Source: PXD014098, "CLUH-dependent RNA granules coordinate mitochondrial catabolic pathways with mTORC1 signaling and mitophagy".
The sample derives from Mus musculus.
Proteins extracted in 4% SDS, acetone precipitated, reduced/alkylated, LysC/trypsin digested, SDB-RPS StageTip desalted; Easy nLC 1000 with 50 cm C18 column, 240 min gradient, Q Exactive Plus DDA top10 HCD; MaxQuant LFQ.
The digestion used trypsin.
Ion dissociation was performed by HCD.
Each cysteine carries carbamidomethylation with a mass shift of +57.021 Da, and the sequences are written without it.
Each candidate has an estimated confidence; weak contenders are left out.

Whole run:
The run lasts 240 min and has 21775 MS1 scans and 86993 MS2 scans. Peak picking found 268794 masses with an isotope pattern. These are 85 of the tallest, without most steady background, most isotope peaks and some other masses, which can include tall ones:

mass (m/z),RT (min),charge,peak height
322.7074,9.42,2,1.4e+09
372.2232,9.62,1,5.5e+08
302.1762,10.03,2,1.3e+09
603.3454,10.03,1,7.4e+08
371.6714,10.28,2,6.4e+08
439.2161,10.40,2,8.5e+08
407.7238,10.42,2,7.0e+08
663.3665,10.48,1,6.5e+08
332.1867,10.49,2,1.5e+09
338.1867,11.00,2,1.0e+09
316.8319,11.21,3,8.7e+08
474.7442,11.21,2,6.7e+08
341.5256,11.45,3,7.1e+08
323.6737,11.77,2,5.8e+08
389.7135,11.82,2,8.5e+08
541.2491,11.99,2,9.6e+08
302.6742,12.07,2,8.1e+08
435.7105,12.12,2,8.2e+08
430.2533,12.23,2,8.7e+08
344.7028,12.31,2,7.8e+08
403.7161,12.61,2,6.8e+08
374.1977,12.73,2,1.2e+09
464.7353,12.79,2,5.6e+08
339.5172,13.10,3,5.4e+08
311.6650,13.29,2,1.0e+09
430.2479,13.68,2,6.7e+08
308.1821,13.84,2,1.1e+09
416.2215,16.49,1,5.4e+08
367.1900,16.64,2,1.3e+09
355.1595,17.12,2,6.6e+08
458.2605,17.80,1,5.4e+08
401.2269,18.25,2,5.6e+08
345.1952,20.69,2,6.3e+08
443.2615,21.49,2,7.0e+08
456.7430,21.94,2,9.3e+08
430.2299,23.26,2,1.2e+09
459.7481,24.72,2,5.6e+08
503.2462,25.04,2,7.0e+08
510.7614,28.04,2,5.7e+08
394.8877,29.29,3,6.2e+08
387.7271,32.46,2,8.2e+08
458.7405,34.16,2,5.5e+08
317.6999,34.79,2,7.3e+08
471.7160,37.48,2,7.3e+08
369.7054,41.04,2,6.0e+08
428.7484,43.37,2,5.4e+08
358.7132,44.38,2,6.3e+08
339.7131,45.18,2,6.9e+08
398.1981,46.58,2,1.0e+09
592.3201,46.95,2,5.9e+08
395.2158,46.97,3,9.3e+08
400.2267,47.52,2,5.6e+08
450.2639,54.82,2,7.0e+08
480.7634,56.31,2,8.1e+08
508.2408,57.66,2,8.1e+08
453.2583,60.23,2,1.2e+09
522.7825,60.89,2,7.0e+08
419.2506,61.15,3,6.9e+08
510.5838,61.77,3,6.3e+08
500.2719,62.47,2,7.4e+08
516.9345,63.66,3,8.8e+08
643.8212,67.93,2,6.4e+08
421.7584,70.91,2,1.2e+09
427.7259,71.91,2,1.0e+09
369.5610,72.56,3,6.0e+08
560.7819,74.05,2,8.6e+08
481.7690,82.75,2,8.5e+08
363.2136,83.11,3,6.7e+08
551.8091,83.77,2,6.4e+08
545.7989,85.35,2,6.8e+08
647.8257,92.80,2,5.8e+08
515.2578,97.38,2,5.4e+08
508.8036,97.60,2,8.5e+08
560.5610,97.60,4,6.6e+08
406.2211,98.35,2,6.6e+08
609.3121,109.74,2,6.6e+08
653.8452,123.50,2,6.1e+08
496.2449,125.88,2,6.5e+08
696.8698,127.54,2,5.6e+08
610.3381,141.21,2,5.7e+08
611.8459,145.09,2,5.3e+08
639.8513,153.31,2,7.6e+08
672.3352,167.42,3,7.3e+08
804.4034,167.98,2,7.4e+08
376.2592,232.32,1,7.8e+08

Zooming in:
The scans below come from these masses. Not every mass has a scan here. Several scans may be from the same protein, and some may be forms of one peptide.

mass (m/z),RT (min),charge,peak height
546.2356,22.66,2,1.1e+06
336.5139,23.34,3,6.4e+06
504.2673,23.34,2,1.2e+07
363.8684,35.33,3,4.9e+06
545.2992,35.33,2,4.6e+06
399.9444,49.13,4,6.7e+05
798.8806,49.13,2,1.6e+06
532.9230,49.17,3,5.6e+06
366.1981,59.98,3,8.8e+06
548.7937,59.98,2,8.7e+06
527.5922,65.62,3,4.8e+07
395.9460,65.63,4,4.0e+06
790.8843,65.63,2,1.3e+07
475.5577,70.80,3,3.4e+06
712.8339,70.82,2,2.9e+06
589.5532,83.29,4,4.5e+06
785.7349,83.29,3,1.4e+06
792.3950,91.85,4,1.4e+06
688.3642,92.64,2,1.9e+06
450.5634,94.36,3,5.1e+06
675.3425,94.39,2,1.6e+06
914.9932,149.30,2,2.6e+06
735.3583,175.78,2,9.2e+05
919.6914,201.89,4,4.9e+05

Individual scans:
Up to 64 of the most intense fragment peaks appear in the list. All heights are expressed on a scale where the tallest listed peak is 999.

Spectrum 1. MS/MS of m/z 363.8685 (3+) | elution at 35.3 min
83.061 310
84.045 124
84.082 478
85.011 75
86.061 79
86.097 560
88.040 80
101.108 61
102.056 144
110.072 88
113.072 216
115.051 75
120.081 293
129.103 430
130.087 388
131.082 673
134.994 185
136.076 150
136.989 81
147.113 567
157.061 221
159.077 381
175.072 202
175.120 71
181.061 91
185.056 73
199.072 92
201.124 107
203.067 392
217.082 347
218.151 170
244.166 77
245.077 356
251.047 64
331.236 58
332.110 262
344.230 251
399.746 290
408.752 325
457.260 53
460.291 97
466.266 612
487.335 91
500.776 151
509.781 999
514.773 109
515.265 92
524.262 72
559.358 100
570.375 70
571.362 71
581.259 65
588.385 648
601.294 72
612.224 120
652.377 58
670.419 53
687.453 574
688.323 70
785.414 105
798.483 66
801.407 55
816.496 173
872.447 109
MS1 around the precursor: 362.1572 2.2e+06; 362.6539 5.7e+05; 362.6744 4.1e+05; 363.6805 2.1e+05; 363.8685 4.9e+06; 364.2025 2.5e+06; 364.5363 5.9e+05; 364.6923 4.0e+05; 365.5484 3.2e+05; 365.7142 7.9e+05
Candidate sequences: {"ASDEVTRLAK": "confident"}
Source protein: Vinculin (Vcl, Q64727)
Assignments:
| m/z | ion |
|---|---|
| 84.045 | E-18 immonium |
| 84.082 | K-17 immonium |
| 86.097 | L/I immonium |
| 88.040 | D immonium |
| 101.108 | K immonium |
| 102.056 | E immonium |
| 129.103 | y1-18 |
| 130.087 | y1-17 |
| 131.082 | a2 |
| 147.113 | y1 |
| 159.077 | b2 |
| 175.072 | int(SD-28) |
| 185.056 | int(SD-18) |
| 201.124 | y2-17 |
| 203.067 | int(SD) |
| 217.082 | int(DE-28) |
| 218.151 | y2 |
| 245.077 | int(DE) |
| 331.236 | y3 |
| 332.110 | int(SDE) |
| 344.230 | y6^2 |
| 399.746 | y7-18^2 |
| 408.752 | y7^2 |
| 457.260 | y8-18^2 |
| 466.266 | y8^2 |
| 487.335 | y4 |
| 500.776 | y9-18^2 |
| 509.781 | y9^2 |
| 570.375 | y5-18 |
| 571.362 | y5-17 |
| 588.385 | y5 |
| 687.453 | y6 |
| 798.483 | y7-18 |
| 816.496 | y7 |
| 872.447 | b8 |

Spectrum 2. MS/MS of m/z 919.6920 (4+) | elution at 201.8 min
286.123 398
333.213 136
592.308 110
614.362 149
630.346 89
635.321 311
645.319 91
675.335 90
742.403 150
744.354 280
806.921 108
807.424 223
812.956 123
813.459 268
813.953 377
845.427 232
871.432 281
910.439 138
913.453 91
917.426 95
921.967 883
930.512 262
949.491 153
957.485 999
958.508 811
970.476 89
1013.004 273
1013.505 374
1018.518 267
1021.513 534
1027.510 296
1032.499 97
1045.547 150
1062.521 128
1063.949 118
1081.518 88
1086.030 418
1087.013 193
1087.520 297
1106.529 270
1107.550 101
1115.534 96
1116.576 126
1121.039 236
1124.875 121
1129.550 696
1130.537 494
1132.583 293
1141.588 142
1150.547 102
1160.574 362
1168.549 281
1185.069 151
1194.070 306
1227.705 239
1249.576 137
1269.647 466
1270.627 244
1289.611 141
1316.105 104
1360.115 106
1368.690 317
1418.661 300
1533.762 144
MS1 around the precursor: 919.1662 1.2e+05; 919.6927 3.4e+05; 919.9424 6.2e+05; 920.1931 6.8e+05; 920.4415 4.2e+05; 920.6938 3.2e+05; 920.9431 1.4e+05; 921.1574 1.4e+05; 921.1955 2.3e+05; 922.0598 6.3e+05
Candidate sequences: {"ATMLGRTNISDEESEQATEMLVHNAQNLMQSVK": "confident"}
Source protein: Vinculin (Vcl, Q64727)
Assignments:
| m/z | ion |
|---|---|
| 286.123 | b3-18 |
| 333.213 | y3 |
| 592.308 | y5 |
| 630.346 | b6 |
| 635.321 | y11^2 |
| 645.319 | b12^2 |
| 744.354 | b14-18^2 |
| 806.921 | y14^2 |
| 845.427 | b8 |
| 871.432 | y15^2 |
| 910.439 | b25^3 |
| 913.453 | y16-17^2 |
| 917.426 | b17^2 |
| 921.967 | y16^2 |
| 957.485 | y17^2 |
| 958.508 | b9 |
| 1013.004 | y18-17^2 |
| 1013.505 | y18-17^2 isotope |
| 1018.518 | y9 |
| 1021.513 | y18^2 |
| 1045.547 | b10 |
| 1086.030 | y19^2 |
| 1115.534 | y10-17 |
| 1121.039 | y20-17^2 |
| 1124.875 | y30^3 |
| 1129.550 | y20^2 |
| 1132.583 | y10 |
| 1160.574 | b11 |
| 1168.549 | y31^3 |
| 1185.069 | y21-18^2 |
| 1194.070 | y21^2 |
| 1249.576 | y22-18^2 |
| 1269.647 | y11 |
| 1289.611 | b12 |
| 1316.105 | y23^2 |
| 1368.690 | y12 |
| 1418.661 | b13 |

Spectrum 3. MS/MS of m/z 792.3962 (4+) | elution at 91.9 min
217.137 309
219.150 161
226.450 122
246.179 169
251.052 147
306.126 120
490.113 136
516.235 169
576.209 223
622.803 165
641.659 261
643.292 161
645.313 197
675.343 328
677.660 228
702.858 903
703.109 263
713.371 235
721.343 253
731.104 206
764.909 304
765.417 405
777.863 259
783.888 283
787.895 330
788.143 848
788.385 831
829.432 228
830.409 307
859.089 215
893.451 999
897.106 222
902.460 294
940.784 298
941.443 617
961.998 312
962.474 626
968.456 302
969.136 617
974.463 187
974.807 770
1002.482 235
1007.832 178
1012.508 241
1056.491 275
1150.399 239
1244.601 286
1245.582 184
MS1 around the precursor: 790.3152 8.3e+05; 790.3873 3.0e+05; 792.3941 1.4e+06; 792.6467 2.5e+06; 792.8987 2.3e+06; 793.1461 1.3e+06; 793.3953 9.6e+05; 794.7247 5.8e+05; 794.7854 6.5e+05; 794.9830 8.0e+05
Candidate sequences: {"MIDERQQELTHQEHRVMLVNSMNTVK": "probable"}
Source protein: Vinculin (Vcl, Q64727)
Assignments:
| m/z | ion |
|---|---|
| 217.137 | a2 |
| 246.179 | y2 |
| 622.803 | b10^2 |
| 641.659 | y16^3 |
| 645.313 | b5 |
| 675.343 | y17^3 |
| 677.660 | b16^3 |
| 721.343 | b17^3 |
| 764.909 | y13^2 |
| 765.417 | y13^2 isotope |
| 787.895 | parent-18^4 |
| 788.143 | parent-17^4 |
| 829.432 | y14^2 |
| 859.089 | b21^3 |
| 893.451 | y15^2 |
| 940.784 | b23^3 |
| 961.998 | y16^2 |
| 974.463 | b24^3 |
| 974.807 | y24^3 |
| 1012.508 | y17^2 |
| 1244.601 | b10 |

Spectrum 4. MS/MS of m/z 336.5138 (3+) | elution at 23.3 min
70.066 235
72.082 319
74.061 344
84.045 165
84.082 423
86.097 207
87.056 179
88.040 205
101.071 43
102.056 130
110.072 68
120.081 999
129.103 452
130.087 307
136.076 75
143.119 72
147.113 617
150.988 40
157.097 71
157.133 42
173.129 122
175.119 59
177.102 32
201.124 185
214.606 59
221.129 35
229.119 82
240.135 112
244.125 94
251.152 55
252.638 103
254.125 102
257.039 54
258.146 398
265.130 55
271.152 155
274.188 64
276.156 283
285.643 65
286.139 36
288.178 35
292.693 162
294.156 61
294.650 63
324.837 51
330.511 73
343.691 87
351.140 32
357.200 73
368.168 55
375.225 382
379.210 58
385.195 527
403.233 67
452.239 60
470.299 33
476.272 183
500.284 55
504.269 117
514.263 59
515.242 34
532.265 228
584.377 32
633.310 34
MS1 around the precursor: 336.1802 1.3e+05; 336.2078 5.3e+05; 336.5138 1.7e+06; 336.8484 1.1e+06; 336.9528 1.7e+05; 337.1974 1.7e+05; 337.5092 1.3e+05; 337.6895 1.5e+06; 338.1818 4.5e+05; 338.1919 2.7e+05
Candidate sequences: {"NRNFTVEK": "confident"}
Source protein: Vinculin (Vcl, Q64727)
Assignments:
| m/z | ion |
|---|---|
| 72.082 | V immonium |
| 74.061 | y1^2 |
| 84.045 | E-18 immonium |
| 84.082 | K-17 immonium |
| 87.056 | a1 |
| 102.056 | E immonium |
| 120.081 | F immonium |
| 129.103 | y1-18 |
| 130.087 | y1-17 |
| 147.113 | y1 |
| 173.129 | int(TV-28) |
| 201.124 | int(TV) |
| 229.119 | int(VE) |
| 254.125 | b2-17 |
| 258.146 | y2-18 |
| 271.152 | b2 |
| 276.156 | y2 |
| 330.511 | parent-18^3 |
| 357.200 | a3 |
| 368.168 | b3-17 |
| 375.225 | y3 |
| 385.195 | b3 |
| 476.272 | y4 |
| 504.269 | parent^2 |
| 515.242 | b4-17 |
| 532.265 | b4 |
| 633.310 | b5 |

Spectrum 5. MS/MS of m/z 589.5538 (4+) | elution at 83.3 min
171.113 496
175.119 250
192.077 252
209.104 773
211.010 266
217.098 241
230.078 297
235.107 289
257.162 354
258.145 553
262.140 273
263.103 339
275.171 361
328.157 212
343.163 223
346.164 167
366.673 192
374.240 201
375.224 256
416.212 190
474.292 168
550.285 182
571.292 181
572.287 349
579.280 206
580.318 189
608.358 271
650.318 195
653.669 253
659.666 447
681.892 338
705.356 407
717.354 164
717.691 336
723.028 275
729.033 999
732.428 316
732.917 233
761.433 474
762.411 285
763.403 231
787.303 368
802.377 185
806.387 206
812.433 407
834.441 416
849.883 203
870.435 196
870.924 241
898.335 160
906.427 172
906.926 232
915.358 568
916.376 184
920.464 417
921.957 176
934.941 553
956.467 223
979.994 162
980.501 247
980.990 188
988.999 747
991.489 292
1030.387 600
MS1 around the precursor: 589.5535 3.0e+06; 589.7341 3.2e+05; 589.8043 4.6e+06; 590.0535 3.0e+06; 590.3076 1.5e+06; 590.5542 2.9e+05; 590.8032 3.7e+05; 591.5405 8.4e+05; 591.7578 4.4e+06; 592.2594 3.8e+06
Candidate sequences: {"AVAHHTDCTFIRVSGSELVQK": "confident"}
Source protein: 26S proteasome regulatory subunit 8 (Psmc5, P62196)
Assignments:
| m/z | ion |
|---|---|
| 171.113 | b2 |
| 257.162 | y2-18 |
| 258.145 | y2-17 |
| 275.171 | y2 |
| 346.164 | int(AHH) |
| 366.673 | b7^2 |
| 374.240 | y3 |
| 608.358 | y11^2 |
| 659.666 | y17^3 |
| 681.892 | y12^2 |
| 705.356 | y18^3 |
| 729.033 | y19^3 |
| 812.433 | y14^2 |
| 920.464 | y16^2 |
| 934.941 | b17^2 |
| 979.994 | y17-18^2 |
| 980.501 | y17-18^2 isotope |
| 988.999 | y17^2 |
| 991.489 | b18^2 |

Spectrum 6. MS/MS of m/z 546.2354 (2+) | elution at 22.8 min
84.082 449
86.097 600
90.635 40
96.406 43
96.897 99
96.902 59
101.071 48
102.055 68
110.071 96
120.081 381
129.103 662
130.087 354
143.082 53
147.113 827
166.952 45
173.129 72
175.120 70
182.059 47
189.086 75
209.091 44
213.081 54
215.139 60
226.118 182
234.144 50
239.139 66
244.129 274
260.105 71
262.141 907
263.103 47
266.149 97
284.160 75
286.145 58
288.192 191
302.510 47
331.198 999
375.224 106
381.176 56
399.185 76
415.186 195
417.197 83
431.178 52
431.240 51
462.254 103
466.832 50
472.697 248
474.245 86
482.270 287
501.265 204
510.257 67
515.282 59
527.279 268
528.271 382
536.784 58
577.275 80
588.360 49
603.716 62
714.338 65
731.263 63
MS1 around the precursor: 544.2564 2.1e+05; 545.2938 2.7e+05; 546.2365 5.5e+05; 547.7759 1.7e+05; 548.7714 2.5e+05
Candidate sequences: no confident match

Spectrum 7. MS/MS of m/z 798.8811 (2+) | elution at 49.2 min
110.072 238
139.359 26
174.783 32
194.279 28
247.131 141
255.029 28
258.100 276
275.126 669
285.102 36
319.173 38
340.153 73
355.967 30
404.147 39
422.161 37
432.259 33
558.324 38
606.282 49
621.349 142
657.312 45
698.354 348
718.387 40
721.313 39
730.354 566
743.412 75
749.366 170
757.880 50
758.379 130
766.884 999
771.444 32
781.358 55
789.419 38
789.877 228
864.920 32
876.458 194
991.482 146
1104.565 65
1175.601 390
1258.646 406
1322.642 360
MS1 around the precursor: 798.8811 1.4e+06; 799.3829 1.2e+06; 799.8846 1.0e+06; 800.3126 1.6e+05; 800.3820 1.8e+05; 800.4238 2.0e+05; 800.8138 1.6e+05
Candidate sequences: {"HHM[Oxidation]ALDSAASQLSGR": "confident"}
Source protein: Receptor expression-enhancing protein 6 (Reep6, Q9JM62)
Assignments:
| m/z | ion |
|---|---|
| 110.072 | H immonium |
| 247.131 | a2 |
| 275.126 | b2 |
| 285.102 | int(HM[Oxidation]) |
| 319.173 | y3 |
| 404.147 | b3-18 |
| 422.161 | b3 |
| 432.259 | y4 |
| 606.282 | b5 |
| 657.312 | b6-64 |
| 698.354 | y14-64^2 |
| 718.387 | y7 |
| 721.313 | b6 |
| 730.354 | y14^2 |
| 766.884 | parent-64^2 |
| 789.419 | y8 |
| 789.877 | parent-18^2 |
| 876.458 | y9 |
| 991.482 | y10 |
| 1104.565 | y11 |
| 1175.601 | y12 |
| 1258.646 | y13-64 |
| 1322.642 | y13 |

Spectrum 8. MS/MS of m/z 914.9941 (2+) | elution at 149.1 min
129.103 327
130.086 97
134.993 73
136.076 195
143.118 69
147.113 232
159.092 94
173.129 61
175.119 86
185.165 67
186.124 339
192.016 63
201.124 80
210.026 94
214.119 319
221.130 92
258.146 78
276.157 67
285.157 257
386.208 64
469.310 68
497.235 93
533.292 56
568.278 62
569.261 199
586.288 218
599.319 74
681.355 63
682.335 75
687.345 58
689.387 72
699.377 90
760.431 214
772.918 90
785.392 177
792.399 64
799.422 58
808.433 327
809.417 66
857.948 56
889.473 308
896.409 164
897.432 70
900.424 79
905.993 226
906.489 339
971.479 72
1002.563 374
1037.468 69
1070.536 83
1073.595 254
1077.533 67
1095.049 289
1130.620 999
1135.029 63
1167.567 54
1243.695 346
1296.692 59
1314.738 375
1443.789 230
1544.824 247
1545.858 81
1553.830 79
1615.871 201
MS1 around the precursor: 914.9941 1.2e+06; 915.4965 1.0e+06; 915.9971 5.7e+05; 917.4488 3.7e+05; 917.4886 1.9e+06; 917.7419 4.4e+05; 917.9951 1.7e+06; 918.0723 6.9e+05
Candidate sequences: {"NVATEALGALEARTGVEK": "confident"}
Source protein: Receptor expression-enhancing protein 6 (Reep6, Q9JM62)
Assignments:
| m/z | ion |
|---|---|
| 129.103 | y1-18 |
| 130.086 | y1-17 |
| 147.113 | y1 |
| 186.124 | a2 |
| 214.119 | b2 |
| 258.146 | y2-18 |
| 276.157 | y2 |
| 285.157 | b3 |
| 386.208 | b4 |
| 497.235 | b5-18 |
| 533.292 | y5 |
| 568.278 | b6-18 |
| 569.261 | b6-17 |
| 586.288 | b6 |
| 681.355 | b7-18 |
| 682.335 | b7-17 |
| 689.387 | y6 |
| 699.377 | b7 |
| 760.431 | y7 |
| 772.918 | y15^2 |
| 799.422 | y16-18^2 |
| 808.433 | y16^2 |
| 809.417 | b9-18 |
| 889.473 | y8 |
| 905.993 | parent-18^2 |
| 906.489 | parent-17^2 |
| 1002.563 | y9 |
| 1073.595 | y10 |
| 1130.620 | y11 |
| 1243.695 | y12 |
| 1296.692 | b13 |
| 1314.738 | y13 |
| 1443.789 | y14 |
| 1544.824 | y15 |
| 1553.830 | b16 |
| 1615.871 | y16 |

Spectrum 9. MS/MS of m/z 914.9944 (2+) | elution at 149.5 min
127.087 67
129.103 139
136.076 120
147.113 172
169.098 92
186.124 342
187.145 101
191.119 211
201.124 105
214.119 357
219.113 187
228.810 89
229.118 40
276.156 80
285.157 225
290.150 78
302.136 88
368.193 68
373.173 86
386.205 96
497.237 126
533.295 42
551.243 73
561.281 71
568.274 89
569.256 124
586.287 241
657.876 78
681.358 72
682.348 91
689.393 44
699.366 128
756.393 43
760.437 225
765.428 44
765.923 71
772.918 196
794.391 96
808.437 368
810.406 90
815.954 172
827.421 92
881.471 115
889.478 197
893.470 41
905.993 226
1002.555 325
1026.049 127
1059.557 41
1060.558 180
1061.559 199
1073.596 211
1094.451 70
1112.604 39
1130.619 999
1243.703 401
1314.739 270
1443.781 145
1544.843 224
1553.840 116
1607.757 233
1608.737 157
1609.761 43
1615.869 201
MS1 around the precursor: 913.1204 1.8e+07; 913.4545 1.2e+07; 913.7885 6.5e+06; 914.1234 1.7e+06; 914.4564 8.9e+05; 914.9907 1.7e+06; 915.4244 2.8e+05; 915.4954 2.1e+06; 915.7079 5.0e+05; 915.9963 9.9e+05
Same precursor as scan 8 and at about the same time. The peaks in common include that scan's y11, y12, y13, y14, y15, y15^2, y16 and y16^2.
Candidate sequences: {"NVATEALGALEARTGVEK": "confident"}
Source protein: Receptor expression-enhancing protein 6 (Reep6, Q9JM62)
Assignments:
| m/z | ion |
|---|---|
| 129.103 | y1-18 |
| 147.113 | y1 |
| 186.124 | a2 |
| 201.124 | int(VE-28) |
| 214.119 | b2 |
| 229.118 | int(VE) |
| 276.156 | y2 |
| 285.157 | b3 |
| 302.136 | int(ATE) |
| 368.193 | b4-18 |
| 373.173 | int(ATEA) |
| 386.205 | b4 |
| 497.237 | b5-18 |
| 533.295 | y5 |
| 568.274 | b6-18 |
| 569.256 | b6-17 |
| 586.287 | b6 |
| 657.876 | y13^2 |
| 681.358 | b7-18 |
| 682.348 | b7-17 |
| 689.393 | y6 |
| 699.366 | b7 |
| 756.393 | b8 |
| 760.437 | y7 |
| 772.918 | y15^2 |
| 808.437 | y16^2 |
| 810.406 | b9-17 |
| 827.421 | b9 |
| 889.478 | y8 |
| 905.993 | parent-18^2 |
| 1002.555 | y9 |
| 1073.596 | y10 |
| 1112.604 | y11-18 |
| 1130.619 | y11 |
| 1243.703 | y12 |
| 1314.739 | y13 |
| 1443.781 | y14 |
| 1544.843 | y15 |
| 1553.840 | b16 |
| 1615.869 | y16 |

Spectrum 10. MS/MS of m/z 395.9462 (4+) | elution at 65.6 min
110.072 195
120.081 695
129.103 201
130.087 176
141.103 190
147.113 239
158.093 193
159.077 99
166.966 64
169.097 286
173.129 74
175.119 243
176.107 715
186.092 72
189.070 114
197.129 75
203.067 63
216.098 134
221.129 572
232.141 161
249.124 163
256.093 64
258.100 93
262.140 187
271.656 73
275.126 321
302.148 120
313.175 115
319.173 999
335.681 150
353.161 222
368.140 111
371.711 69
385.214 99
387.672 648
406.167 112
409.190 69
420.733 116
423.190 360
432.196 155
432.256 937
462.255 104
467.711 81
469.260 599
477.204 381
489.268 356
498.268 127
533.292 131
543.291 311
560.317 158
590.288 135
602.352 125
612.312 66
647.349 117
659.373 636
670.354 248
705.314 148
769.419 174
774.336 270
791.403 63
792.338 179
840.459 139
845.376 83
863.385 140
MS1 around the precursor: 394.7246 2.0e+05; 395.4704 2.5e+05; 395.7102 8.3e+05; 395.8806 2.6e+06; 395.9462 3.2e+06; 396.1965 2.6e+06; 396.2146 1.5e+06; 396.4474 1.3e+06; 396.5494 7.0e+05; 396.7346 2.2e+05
Against scan 7, this peptide measures about 15.99 Da lighter. The peaks in common include scan 7's b2, y3 and y4. Shifted by that mass: scan 7's b3 to 406.167, b5 to 590.288, b6 to 705.314.
Candidate sequences: {"HHMALDSAASQLSGR": "confident"}
Source protein: Receptor expression-enhancing protein 6 (Reep6, Q9JM62)
Assignments:
| m/z | ion |
|---|---|
| 110.072 | H immonium |
| 158.093 | y1-17 |
| 159.077 | int(SA) |
| 175.119 | y1 |
| 203.067 | int(DS) |
| 216.098 | int(SQ) |
| 232.141 | y2 |
| 271.656 | y5-18^2 |
| 275.126 | b2 |
| 302.148 | y3-17 |
| 319.173 | y3 |
| 353.161 | b6^2 |
| 387.672 | b7-18^2 |
| 406.167 | b3 |
| 423.190 | b8-18^2 |
| 432.196 | b8^2 |
| 432.256 | y4 |
| 467.711 | b9^2 |
| 477.204 | b4 |
| 543.291 | y5-17 |
| 560.317 | y5 |
| 590.288 | b5 |
| 647.349 | y6 |
| 705.314 | b6 |
| 774.336 | b7-18 |
| 845.376 | b8-18 |
| 863.385 | b8 |

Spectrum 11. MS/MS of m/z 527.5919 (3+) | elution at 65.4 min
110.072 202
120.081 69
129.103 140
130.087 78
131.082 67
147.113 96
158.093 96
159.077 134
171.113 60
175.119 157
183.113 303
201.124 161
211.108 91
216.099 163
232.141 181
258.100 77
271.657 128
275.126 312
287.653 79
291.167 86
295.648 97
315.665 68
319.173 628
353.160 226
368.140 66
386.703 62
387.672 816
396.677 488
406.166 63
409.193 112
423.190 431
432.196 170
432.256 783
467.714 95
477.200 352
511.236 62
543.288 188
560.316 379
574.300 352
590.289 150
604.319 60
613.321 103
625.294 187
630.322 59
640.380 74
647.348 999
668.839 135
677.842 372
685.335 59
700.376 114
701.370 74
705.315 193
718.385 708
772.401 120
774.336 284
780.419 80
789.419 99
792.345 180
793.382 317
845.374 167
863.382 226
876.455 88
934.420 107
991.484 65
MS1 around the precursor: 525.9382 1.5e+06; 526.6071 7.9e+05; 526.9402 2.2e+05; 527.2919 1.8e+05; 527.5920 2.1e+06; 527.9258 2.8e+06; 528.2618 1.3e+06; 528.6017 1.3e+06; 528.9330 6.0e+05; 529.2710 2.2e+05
Same neutral mass as scan 10, at another charge and at about the same time. Shared peaks include scan 10's b8^2, b9^2, y1, y2, y3, y4, y5 and y6.
Candidate sequences: {"HHMALDSAASQLSGR": "confident"}
Source protein: Receptor expression-enhancing protein 6 (Reep6, Q9JM62)
Assignments:
| m/z | ion |
|---|---|
| 110.072 | H immonium |
| 131.082 | int(SA-28) |
| 158.093 | y1-17 |
| 159.077 | int(SA) |
| 175.119 | y1 |
| 183.113 | int(LS-18) |
| 201.124 | int(LS) |
| 216.099 | int(SQ) |
| 232.141 | y2 |
| 271.657 | y5-18^2 |
| 275.126 | b2 |
| 295.648 | b5^2 |
| 315.665 | y6-17^2 |
| 319.173 | y3 |
| 353.160 | b6^2 |
| 386.703 | y8-17^2 |
| 387.672 | b7-18^2 |
| 396.677 | b7^2 |
| 406.166 | b3 |
| 423.190 | b8-18^2 |
| 432.196 | b8^2 |
| 432.256 | y4 |
| 467.714 | b9^2 |
| 477.200 | b4 |
| 543.288 | y5-17 |
| 560.316 | y5 |
| 590.289 | b5 |
| 630.322 | y6-17 |
| 647.348 | y6 |
| 700.376 | y7-18 |
| 705.315 | b6 |
| 718.385 | y7 |
| 772.401 | y8-17 |
| 774.336 | b7-18 |
| 789.419 | y8 |
| 792.345 | b7 |
| 845.374 | b8-18 |
| 863.382 | b8 |
| 876.455 | y9 |
| 934.420 | b9 |
| 991.484 | y10 |

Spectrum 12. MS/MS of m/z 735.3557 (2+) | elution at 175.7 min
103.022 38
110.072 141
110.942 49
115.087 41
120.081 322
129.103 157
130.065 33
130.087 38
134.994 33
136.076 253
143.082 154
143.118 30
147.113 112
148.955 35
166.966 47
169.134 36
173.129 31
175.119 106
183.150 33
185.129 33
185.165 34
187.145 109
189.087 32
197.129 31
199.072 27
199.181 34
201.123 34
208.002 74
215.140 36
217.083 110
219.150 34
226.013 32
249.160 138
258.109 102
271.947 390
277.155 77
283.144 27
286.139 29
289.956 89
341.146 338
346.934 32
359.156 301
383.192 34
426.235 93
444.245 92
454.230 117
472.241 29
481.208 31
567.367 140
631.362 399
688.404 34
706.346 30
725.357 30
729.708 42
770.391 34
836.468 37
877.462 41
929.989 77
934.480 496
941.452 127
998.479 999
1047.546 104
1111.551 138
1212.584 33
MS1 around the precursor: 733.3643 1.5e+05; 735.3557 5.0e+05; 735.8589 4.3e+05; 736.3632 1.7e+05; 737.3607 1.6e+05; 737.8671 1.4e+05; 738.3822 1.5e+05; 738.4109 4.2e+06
Candidate sequences: no confident match

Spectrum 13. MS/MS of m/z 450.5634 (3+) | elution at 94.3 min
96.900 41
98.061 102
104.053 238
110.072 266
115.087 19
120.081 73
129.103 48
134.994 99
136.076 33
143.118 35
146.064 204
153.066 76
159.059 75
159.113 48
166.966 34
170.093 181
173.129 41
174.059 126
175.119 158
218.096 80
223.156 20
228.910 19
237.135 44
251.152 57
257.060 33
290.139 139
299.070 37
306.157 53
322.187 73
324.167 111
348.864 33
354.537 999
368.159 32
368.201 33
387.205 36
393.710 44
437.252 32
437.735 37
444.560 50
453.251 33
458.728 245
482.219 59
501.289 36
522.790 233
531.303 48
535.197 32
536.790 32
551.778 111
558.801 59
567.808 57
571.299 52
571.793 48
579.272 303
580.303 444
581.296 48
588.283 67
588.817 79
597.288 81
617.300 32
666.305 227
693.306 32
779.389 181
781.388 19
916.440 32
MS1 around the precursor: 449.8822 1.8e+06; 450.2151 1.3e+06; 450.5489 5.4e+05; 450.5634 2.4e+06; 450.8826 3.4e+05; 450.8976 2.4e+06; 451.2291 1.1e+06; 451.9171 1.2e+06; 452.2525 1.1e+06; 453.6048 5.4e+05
Candidate sequences: {"[Acetyl]-MDGLRQRFER": "probable"}
Source protein: Receptor expression-enhancing protein 6 (Reep6, Q9JM62)
Assignments:
| m/z | ion |
|---|---|
| 104.053 | M immonium |
| 120.081 | F immonium |
| 146.064 | a1 |
| 174.059 | b1 |
| 175.119 | y1 |
| 354.537 | y8^3 |
| 368.201 | y5^2 |
| 437.735 | y6-17^2 |
| 444.560 | parent-18^3 |
| 522.790 | y8-17^2 |
| 531.303 | y8^2 |
| 580.303 | y9-17^2 |
| 588.283 | b9^2 |
| 588.817 | y9^2 |
| 597.288 | b5-18 |

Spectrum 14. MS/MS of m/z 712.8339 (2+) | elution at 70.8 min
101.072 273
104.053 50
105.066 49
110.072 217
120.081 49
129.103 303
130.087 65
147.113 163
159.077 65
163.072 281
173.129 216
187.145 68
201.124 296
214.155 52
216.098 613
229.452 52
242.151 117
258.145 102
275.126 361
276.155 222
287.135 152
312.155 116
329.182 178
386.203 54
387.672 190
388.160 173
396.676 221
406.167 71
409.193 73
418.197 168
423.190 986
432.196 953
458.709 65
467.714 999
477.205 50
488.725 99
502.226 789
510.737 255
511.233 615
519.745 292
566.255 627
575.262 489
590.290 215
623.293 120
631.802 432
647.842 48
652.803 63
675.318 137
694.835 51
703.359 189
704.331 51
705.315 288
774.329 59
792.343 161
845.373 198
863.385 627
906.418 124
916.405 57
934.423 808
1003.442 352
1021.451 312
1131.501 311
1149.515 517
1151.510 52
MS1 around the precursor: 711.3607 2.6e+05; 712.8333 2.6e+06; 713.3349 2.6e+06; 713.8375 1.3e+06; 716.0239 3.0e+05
Relative to scan 11, this peptide measures about 156.10 Da lighter. Recurring here: that scan's b5, b6, b7, b7^2, b8, b8^2, b9 and b9^2. Shifted by that mass: that scan's y3 to 163.072 (y2 here), y4 to 276.155 (y3 here).
Candidate sequences: {"HHMALDSAASQLSG": "confident"}
Source protein: Receptor expression-enhancing protein 6 (Reep6, Q9JM62)
Assignments:
| m/z | ion |
|---|---|
| 101.072 | Q immonium |
| 104.053 | M immonium |
| 110.072 | H immonium |
| 159.077 | int(SA) |
| 163.072 | y2 |
| 173.129 | int(LS-28) |
| 201.124 | int(LS) |
| 214.155 | int(QL-28) |
| 216.098 | int(SQ) |
| 242.151 | int(QL) |
| 258.145 | y3-18 |
| 275.126 | b2 |
| 276.155 | y3 |
| 287.135 | int(ASQ) |
| 329.182 | int(SQL) |
| 386.203 | y4-18 |
| 387.672 | b7-18^2 |
| 388.160 | b3-18 |
| 396.676 | b7^2 |
| 406.167 | b3 |
| 423.190 | b8-18^2 |
| 432.196 | b8^2 |
| 458.709 | b9-18^2 |
| 467.714 | b9^2 |
| 477.205 | b4 |
| 502.226 | b10-18^2 |
| 511.233 | b10^2 |
| 566.255 | b11-18^2 |
| 575.262 | b11^2 |
| 590.290 | b5 |
| 623.293 | b12-17^2 |
| 631.802 | b12^2 |
| 675.318 | b13^2 |
| 705.315 | b6 |
| 774.329 | b7-18 |
| 792.343 | b7 |
| 845.373 | b8-18 |
| 863.385 | b8 |
| 916.405 | b9-18 |
| 934.423 | b9 |
| 1003.442 | b10-18 |
| 1021.451 | b10 |
| 1131.501 | b11-18 |
| 1149.515 | b11 |

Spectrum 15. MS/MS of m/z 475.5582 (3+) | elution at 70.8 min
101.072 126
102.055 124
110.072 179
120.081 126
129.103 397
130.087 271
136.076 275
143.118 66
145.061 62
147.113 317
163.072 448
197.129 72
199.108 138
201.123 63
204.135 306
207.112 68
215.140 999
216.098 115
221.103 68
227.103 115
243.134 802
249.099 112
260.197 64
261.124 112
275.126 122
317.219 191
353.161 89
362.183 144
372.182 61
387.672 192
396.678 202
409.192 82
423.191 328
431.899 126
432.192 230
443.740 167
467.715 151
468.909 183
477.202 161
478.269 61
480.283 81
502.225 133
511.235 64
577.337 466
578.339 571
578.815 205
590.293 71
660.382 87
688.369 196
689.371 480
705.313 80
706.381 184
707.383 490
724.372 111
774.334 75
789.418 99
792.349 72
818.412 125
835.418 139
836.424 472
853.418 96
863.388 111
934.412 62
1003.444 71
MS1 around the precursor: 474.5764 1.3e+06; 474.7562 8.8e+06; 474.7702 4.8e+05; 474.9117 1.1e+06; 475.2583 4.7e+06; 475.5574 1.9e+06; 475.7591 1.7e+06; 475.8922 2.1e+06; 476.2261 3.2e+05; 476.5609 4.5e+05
The same neutral mass as scan 14, in a different charge state and at about the same time. Shared peaks include that scan's b7, b7^2, b8, b8^2, b9, b9^2, b10^2 and y2.
Candidate sequences: {"HHMALDSAASQLSG": "confident"}
Source protein: Receptor expression-enhancing protein 6 (Reep6, Q9JM62)
Assignments:
| m/z | ion |
|---|---|
| 101.072 | Q immonium |
| 110.072 | H immonium |
| 145.061 | y2-18 |
| 163.072 | y2 |
| 275.126 | b2 |
| 353.161 | b6^2 |
| 387.672 | b7-18^2 |
| 396.678 | b7^2 |
| 423.191 | b8-18^2 |
| 432.192 | b8^2 |
| 467.715 | b9^2 |
| 477.202 | b4 |
| 502.225 | b10-18^2 |
| 511.235 | b10^2 |
| 590.293 | b5 |
| 705.313 | b6 |
| 774.334 | b7-18 |
| 792.349 | b7 |
| 863.388 | b8 |
| 934.412 | b9 |
| 1003.444 | b10-18 |

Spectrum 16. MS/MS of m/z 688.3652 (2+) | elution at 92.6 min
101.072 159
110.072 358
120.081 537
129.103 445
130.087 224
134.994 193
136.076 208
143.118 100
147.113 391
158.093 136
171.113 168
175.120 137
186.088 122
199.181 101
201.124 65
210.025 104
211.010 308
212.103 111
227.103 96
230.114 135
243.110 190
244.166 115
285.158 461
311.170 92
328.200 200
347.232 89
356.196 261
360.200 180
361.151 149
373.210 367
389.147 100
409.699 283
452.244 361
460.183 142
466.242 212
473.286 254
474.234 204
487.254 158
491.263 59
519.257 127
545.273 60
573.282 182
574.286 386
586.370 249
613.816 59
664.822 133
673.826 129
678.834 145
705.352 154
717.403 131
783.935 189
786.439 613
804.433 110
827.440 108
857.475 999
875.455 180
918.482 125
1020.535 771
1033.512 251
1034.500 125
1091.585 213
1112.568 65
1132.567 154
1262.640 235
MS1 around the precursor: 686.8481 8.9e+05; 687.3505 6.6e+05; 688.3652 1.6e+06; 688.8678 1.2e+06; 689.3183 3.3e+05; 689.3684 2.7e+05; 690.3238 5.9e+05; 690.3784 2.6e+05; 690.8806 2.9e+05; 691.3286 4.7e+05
Candidate sequences: {"IGNAYAVLSNPEK": "confident"}
Source protein: DnaJ homolog subfamily B member 14 (Dnajb14, Q149L6)
Assignments:
| m/z | ion |
|---|---|
| 129.103 | y1-18 |
| 130.087 | y1-17 |
| 136.076 | Y immonium |
| 143.118 | a2 |
| 147.113 | y1 |
| 158.093 | int(NA-28) |
| 171.113 | b2 |
| 186.088 | int(NA) |
| 201.124 | int(LS) |
| 212.103 | int(NP) |
| 227.103 | int(PE) |
| 243.110 | int(GNA) |
| 285.158 | b3 |
| 328.200 | a4 |
| 356.196 | b4 |
| 373.210 | y3 |
| 487.254 | y4 |
| 491.263 | a5 |
| 519.257 | b5 |
| 574.286 | y5 |
| 786.439 | y7 |
| 857.475 | y8 |
| 1020.535 | y9 |
| 1091.585 | y10 |
| 1262.640 | y12 |

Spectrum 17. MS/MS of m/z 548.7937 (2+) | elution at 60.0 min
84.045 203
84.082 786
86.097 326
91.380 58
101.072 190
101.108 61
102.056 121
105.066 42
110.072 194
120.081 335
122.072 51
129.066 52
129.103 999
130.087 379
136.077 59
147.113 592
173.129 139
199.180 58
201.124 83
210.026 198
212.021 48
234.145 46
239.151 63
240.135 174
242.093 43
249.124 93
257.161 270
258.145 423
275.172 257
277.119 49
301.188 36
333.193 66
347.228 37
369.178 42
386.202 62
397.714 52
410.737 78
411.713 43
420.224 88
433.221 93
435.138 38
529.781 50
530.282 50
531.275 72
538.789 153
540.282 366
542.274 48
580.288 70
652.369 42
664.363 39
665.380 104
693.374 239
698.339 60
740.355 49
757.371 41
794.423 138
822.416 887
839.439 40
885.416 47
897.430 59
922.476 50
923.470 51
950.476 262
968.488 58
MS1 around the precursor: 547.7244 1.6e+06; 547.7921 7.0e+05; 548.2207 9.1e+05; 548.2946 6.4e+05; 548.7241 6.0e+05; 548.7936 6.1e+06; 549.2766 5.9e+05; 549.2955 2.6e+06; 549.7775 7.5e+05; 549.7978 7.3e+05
Candidate sequences: {"FERFLEQK": "confident"}
Source protein: Receptor expression-enhancing protein 6 (Reep6, Q9JM62)
Assignments:
| m/z | ion |
|---|---|
| 84.045 | E-18 immonium |
| 84.082 | K-17 immonium |
| 86.097 | L/I immonium |
| 101.072 | Q immonium |
| 101.108 | K immonium |
| 102.056 | E immonium |
| 120.081 | F immonium |
| 129.103 | y1-18 |
| 130.087 | y1-17 |
| 147.113 | y1 |
| 249.124 | a2 |
| 257.161 | y2-18 |
| 258.145 | y2-17 |
| 275.172 | y2 |
| 277.119 | b2 |
| 386.202 | y3-18 |
| 410.737 | y6^2 |
| 411.713 | b6^2 |
| 433.221 | b3 |
| 540.282 | parent-17^2 |
| 580.288 | b4 |
| 664.363 | y5 |
| 665.380 | a5 |
| 693.374 | b5 |
| 794.423 | a6 |
| 822.416 | b6 |
| 922.476 | a7 |
| 950.476 | b7 |

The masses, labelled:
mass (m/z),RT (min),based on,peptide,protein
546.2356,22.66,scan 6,unassigned,-
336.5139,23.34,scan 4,NRNFTVEK,Vcl
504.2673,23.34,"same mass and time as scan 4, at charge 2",NRNFTVEK,Vcl
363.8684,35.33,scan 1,ASDEVTRLAK,Vcl
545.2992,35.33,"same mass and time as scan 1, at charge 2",ASDEVTRLAK,Vcl
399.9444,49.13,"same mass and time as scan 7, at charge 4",HHM[Oxidation]ALDSAASQLSGR,Reep6
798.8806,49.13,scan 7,HHM[Oxidation]ALDSAASQLSGR,Reep6
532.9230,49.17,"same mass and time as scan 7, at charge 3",HHM[Oxidation]ALDSAASQLSGR,Reep6
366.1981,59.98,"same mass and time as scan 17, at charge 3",FERFLEQK,Reep6
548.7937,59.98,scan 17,FERFLEQK,Reep6
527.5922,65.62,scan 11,HHMALDSAASQLSGR,Reep6
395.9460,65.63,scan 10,HHMALDSAASQLSGR,Reep6
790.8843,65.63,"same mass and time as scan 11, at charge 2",HHMALDSAASQLSGR,Reep6
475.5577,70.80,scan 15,HHMALDSAASQLSG,Reep6
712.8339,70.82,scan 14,HHMALDSAASQLSG,Reep6
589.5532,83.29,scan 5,AVAHHTDCTFIRVSGSELVQK,Psmc5
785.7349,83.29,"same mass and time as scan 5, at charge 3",AVAHHTDCTFIRVSGSELVQK,Psmc5
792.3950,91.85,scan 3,MIDERQQELTHQEHRVMLVNSMNTVK,Vcl
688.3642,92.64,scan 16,IGNAYAVLSNPEK,Dnajb14
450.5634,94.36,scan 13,[Acetyl]-MDGLRQRFER,Reep6
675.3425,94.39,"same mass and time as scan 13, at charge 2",[Acetyl]-MDGLRQRFER,Reep6
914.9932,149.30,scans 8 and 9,NVATEALGALEARTGVEK,Reep6
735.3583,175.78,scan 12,unassigned,-
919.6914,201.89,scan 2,ATMLGRTNISDEESEQATEMLVHNAQNLMQSVK,Vcl

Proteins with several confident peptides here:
- Scans 1, 2, 3 and 4: 4 peptides of Vinculin (Vcl, Q64727). These scans cover residues 174-199, 229-236, 957-966 and 1003-1035 of its 1066 residues.
- Scans 7, 8, 9, 10, 11, 13, 14, 15 and 17: 5 peptides of Receptor expression-enhancing protein 6 (Reep6, Q9JM62). These scans cover residues 1-33 and 147-161 of its 201 residues.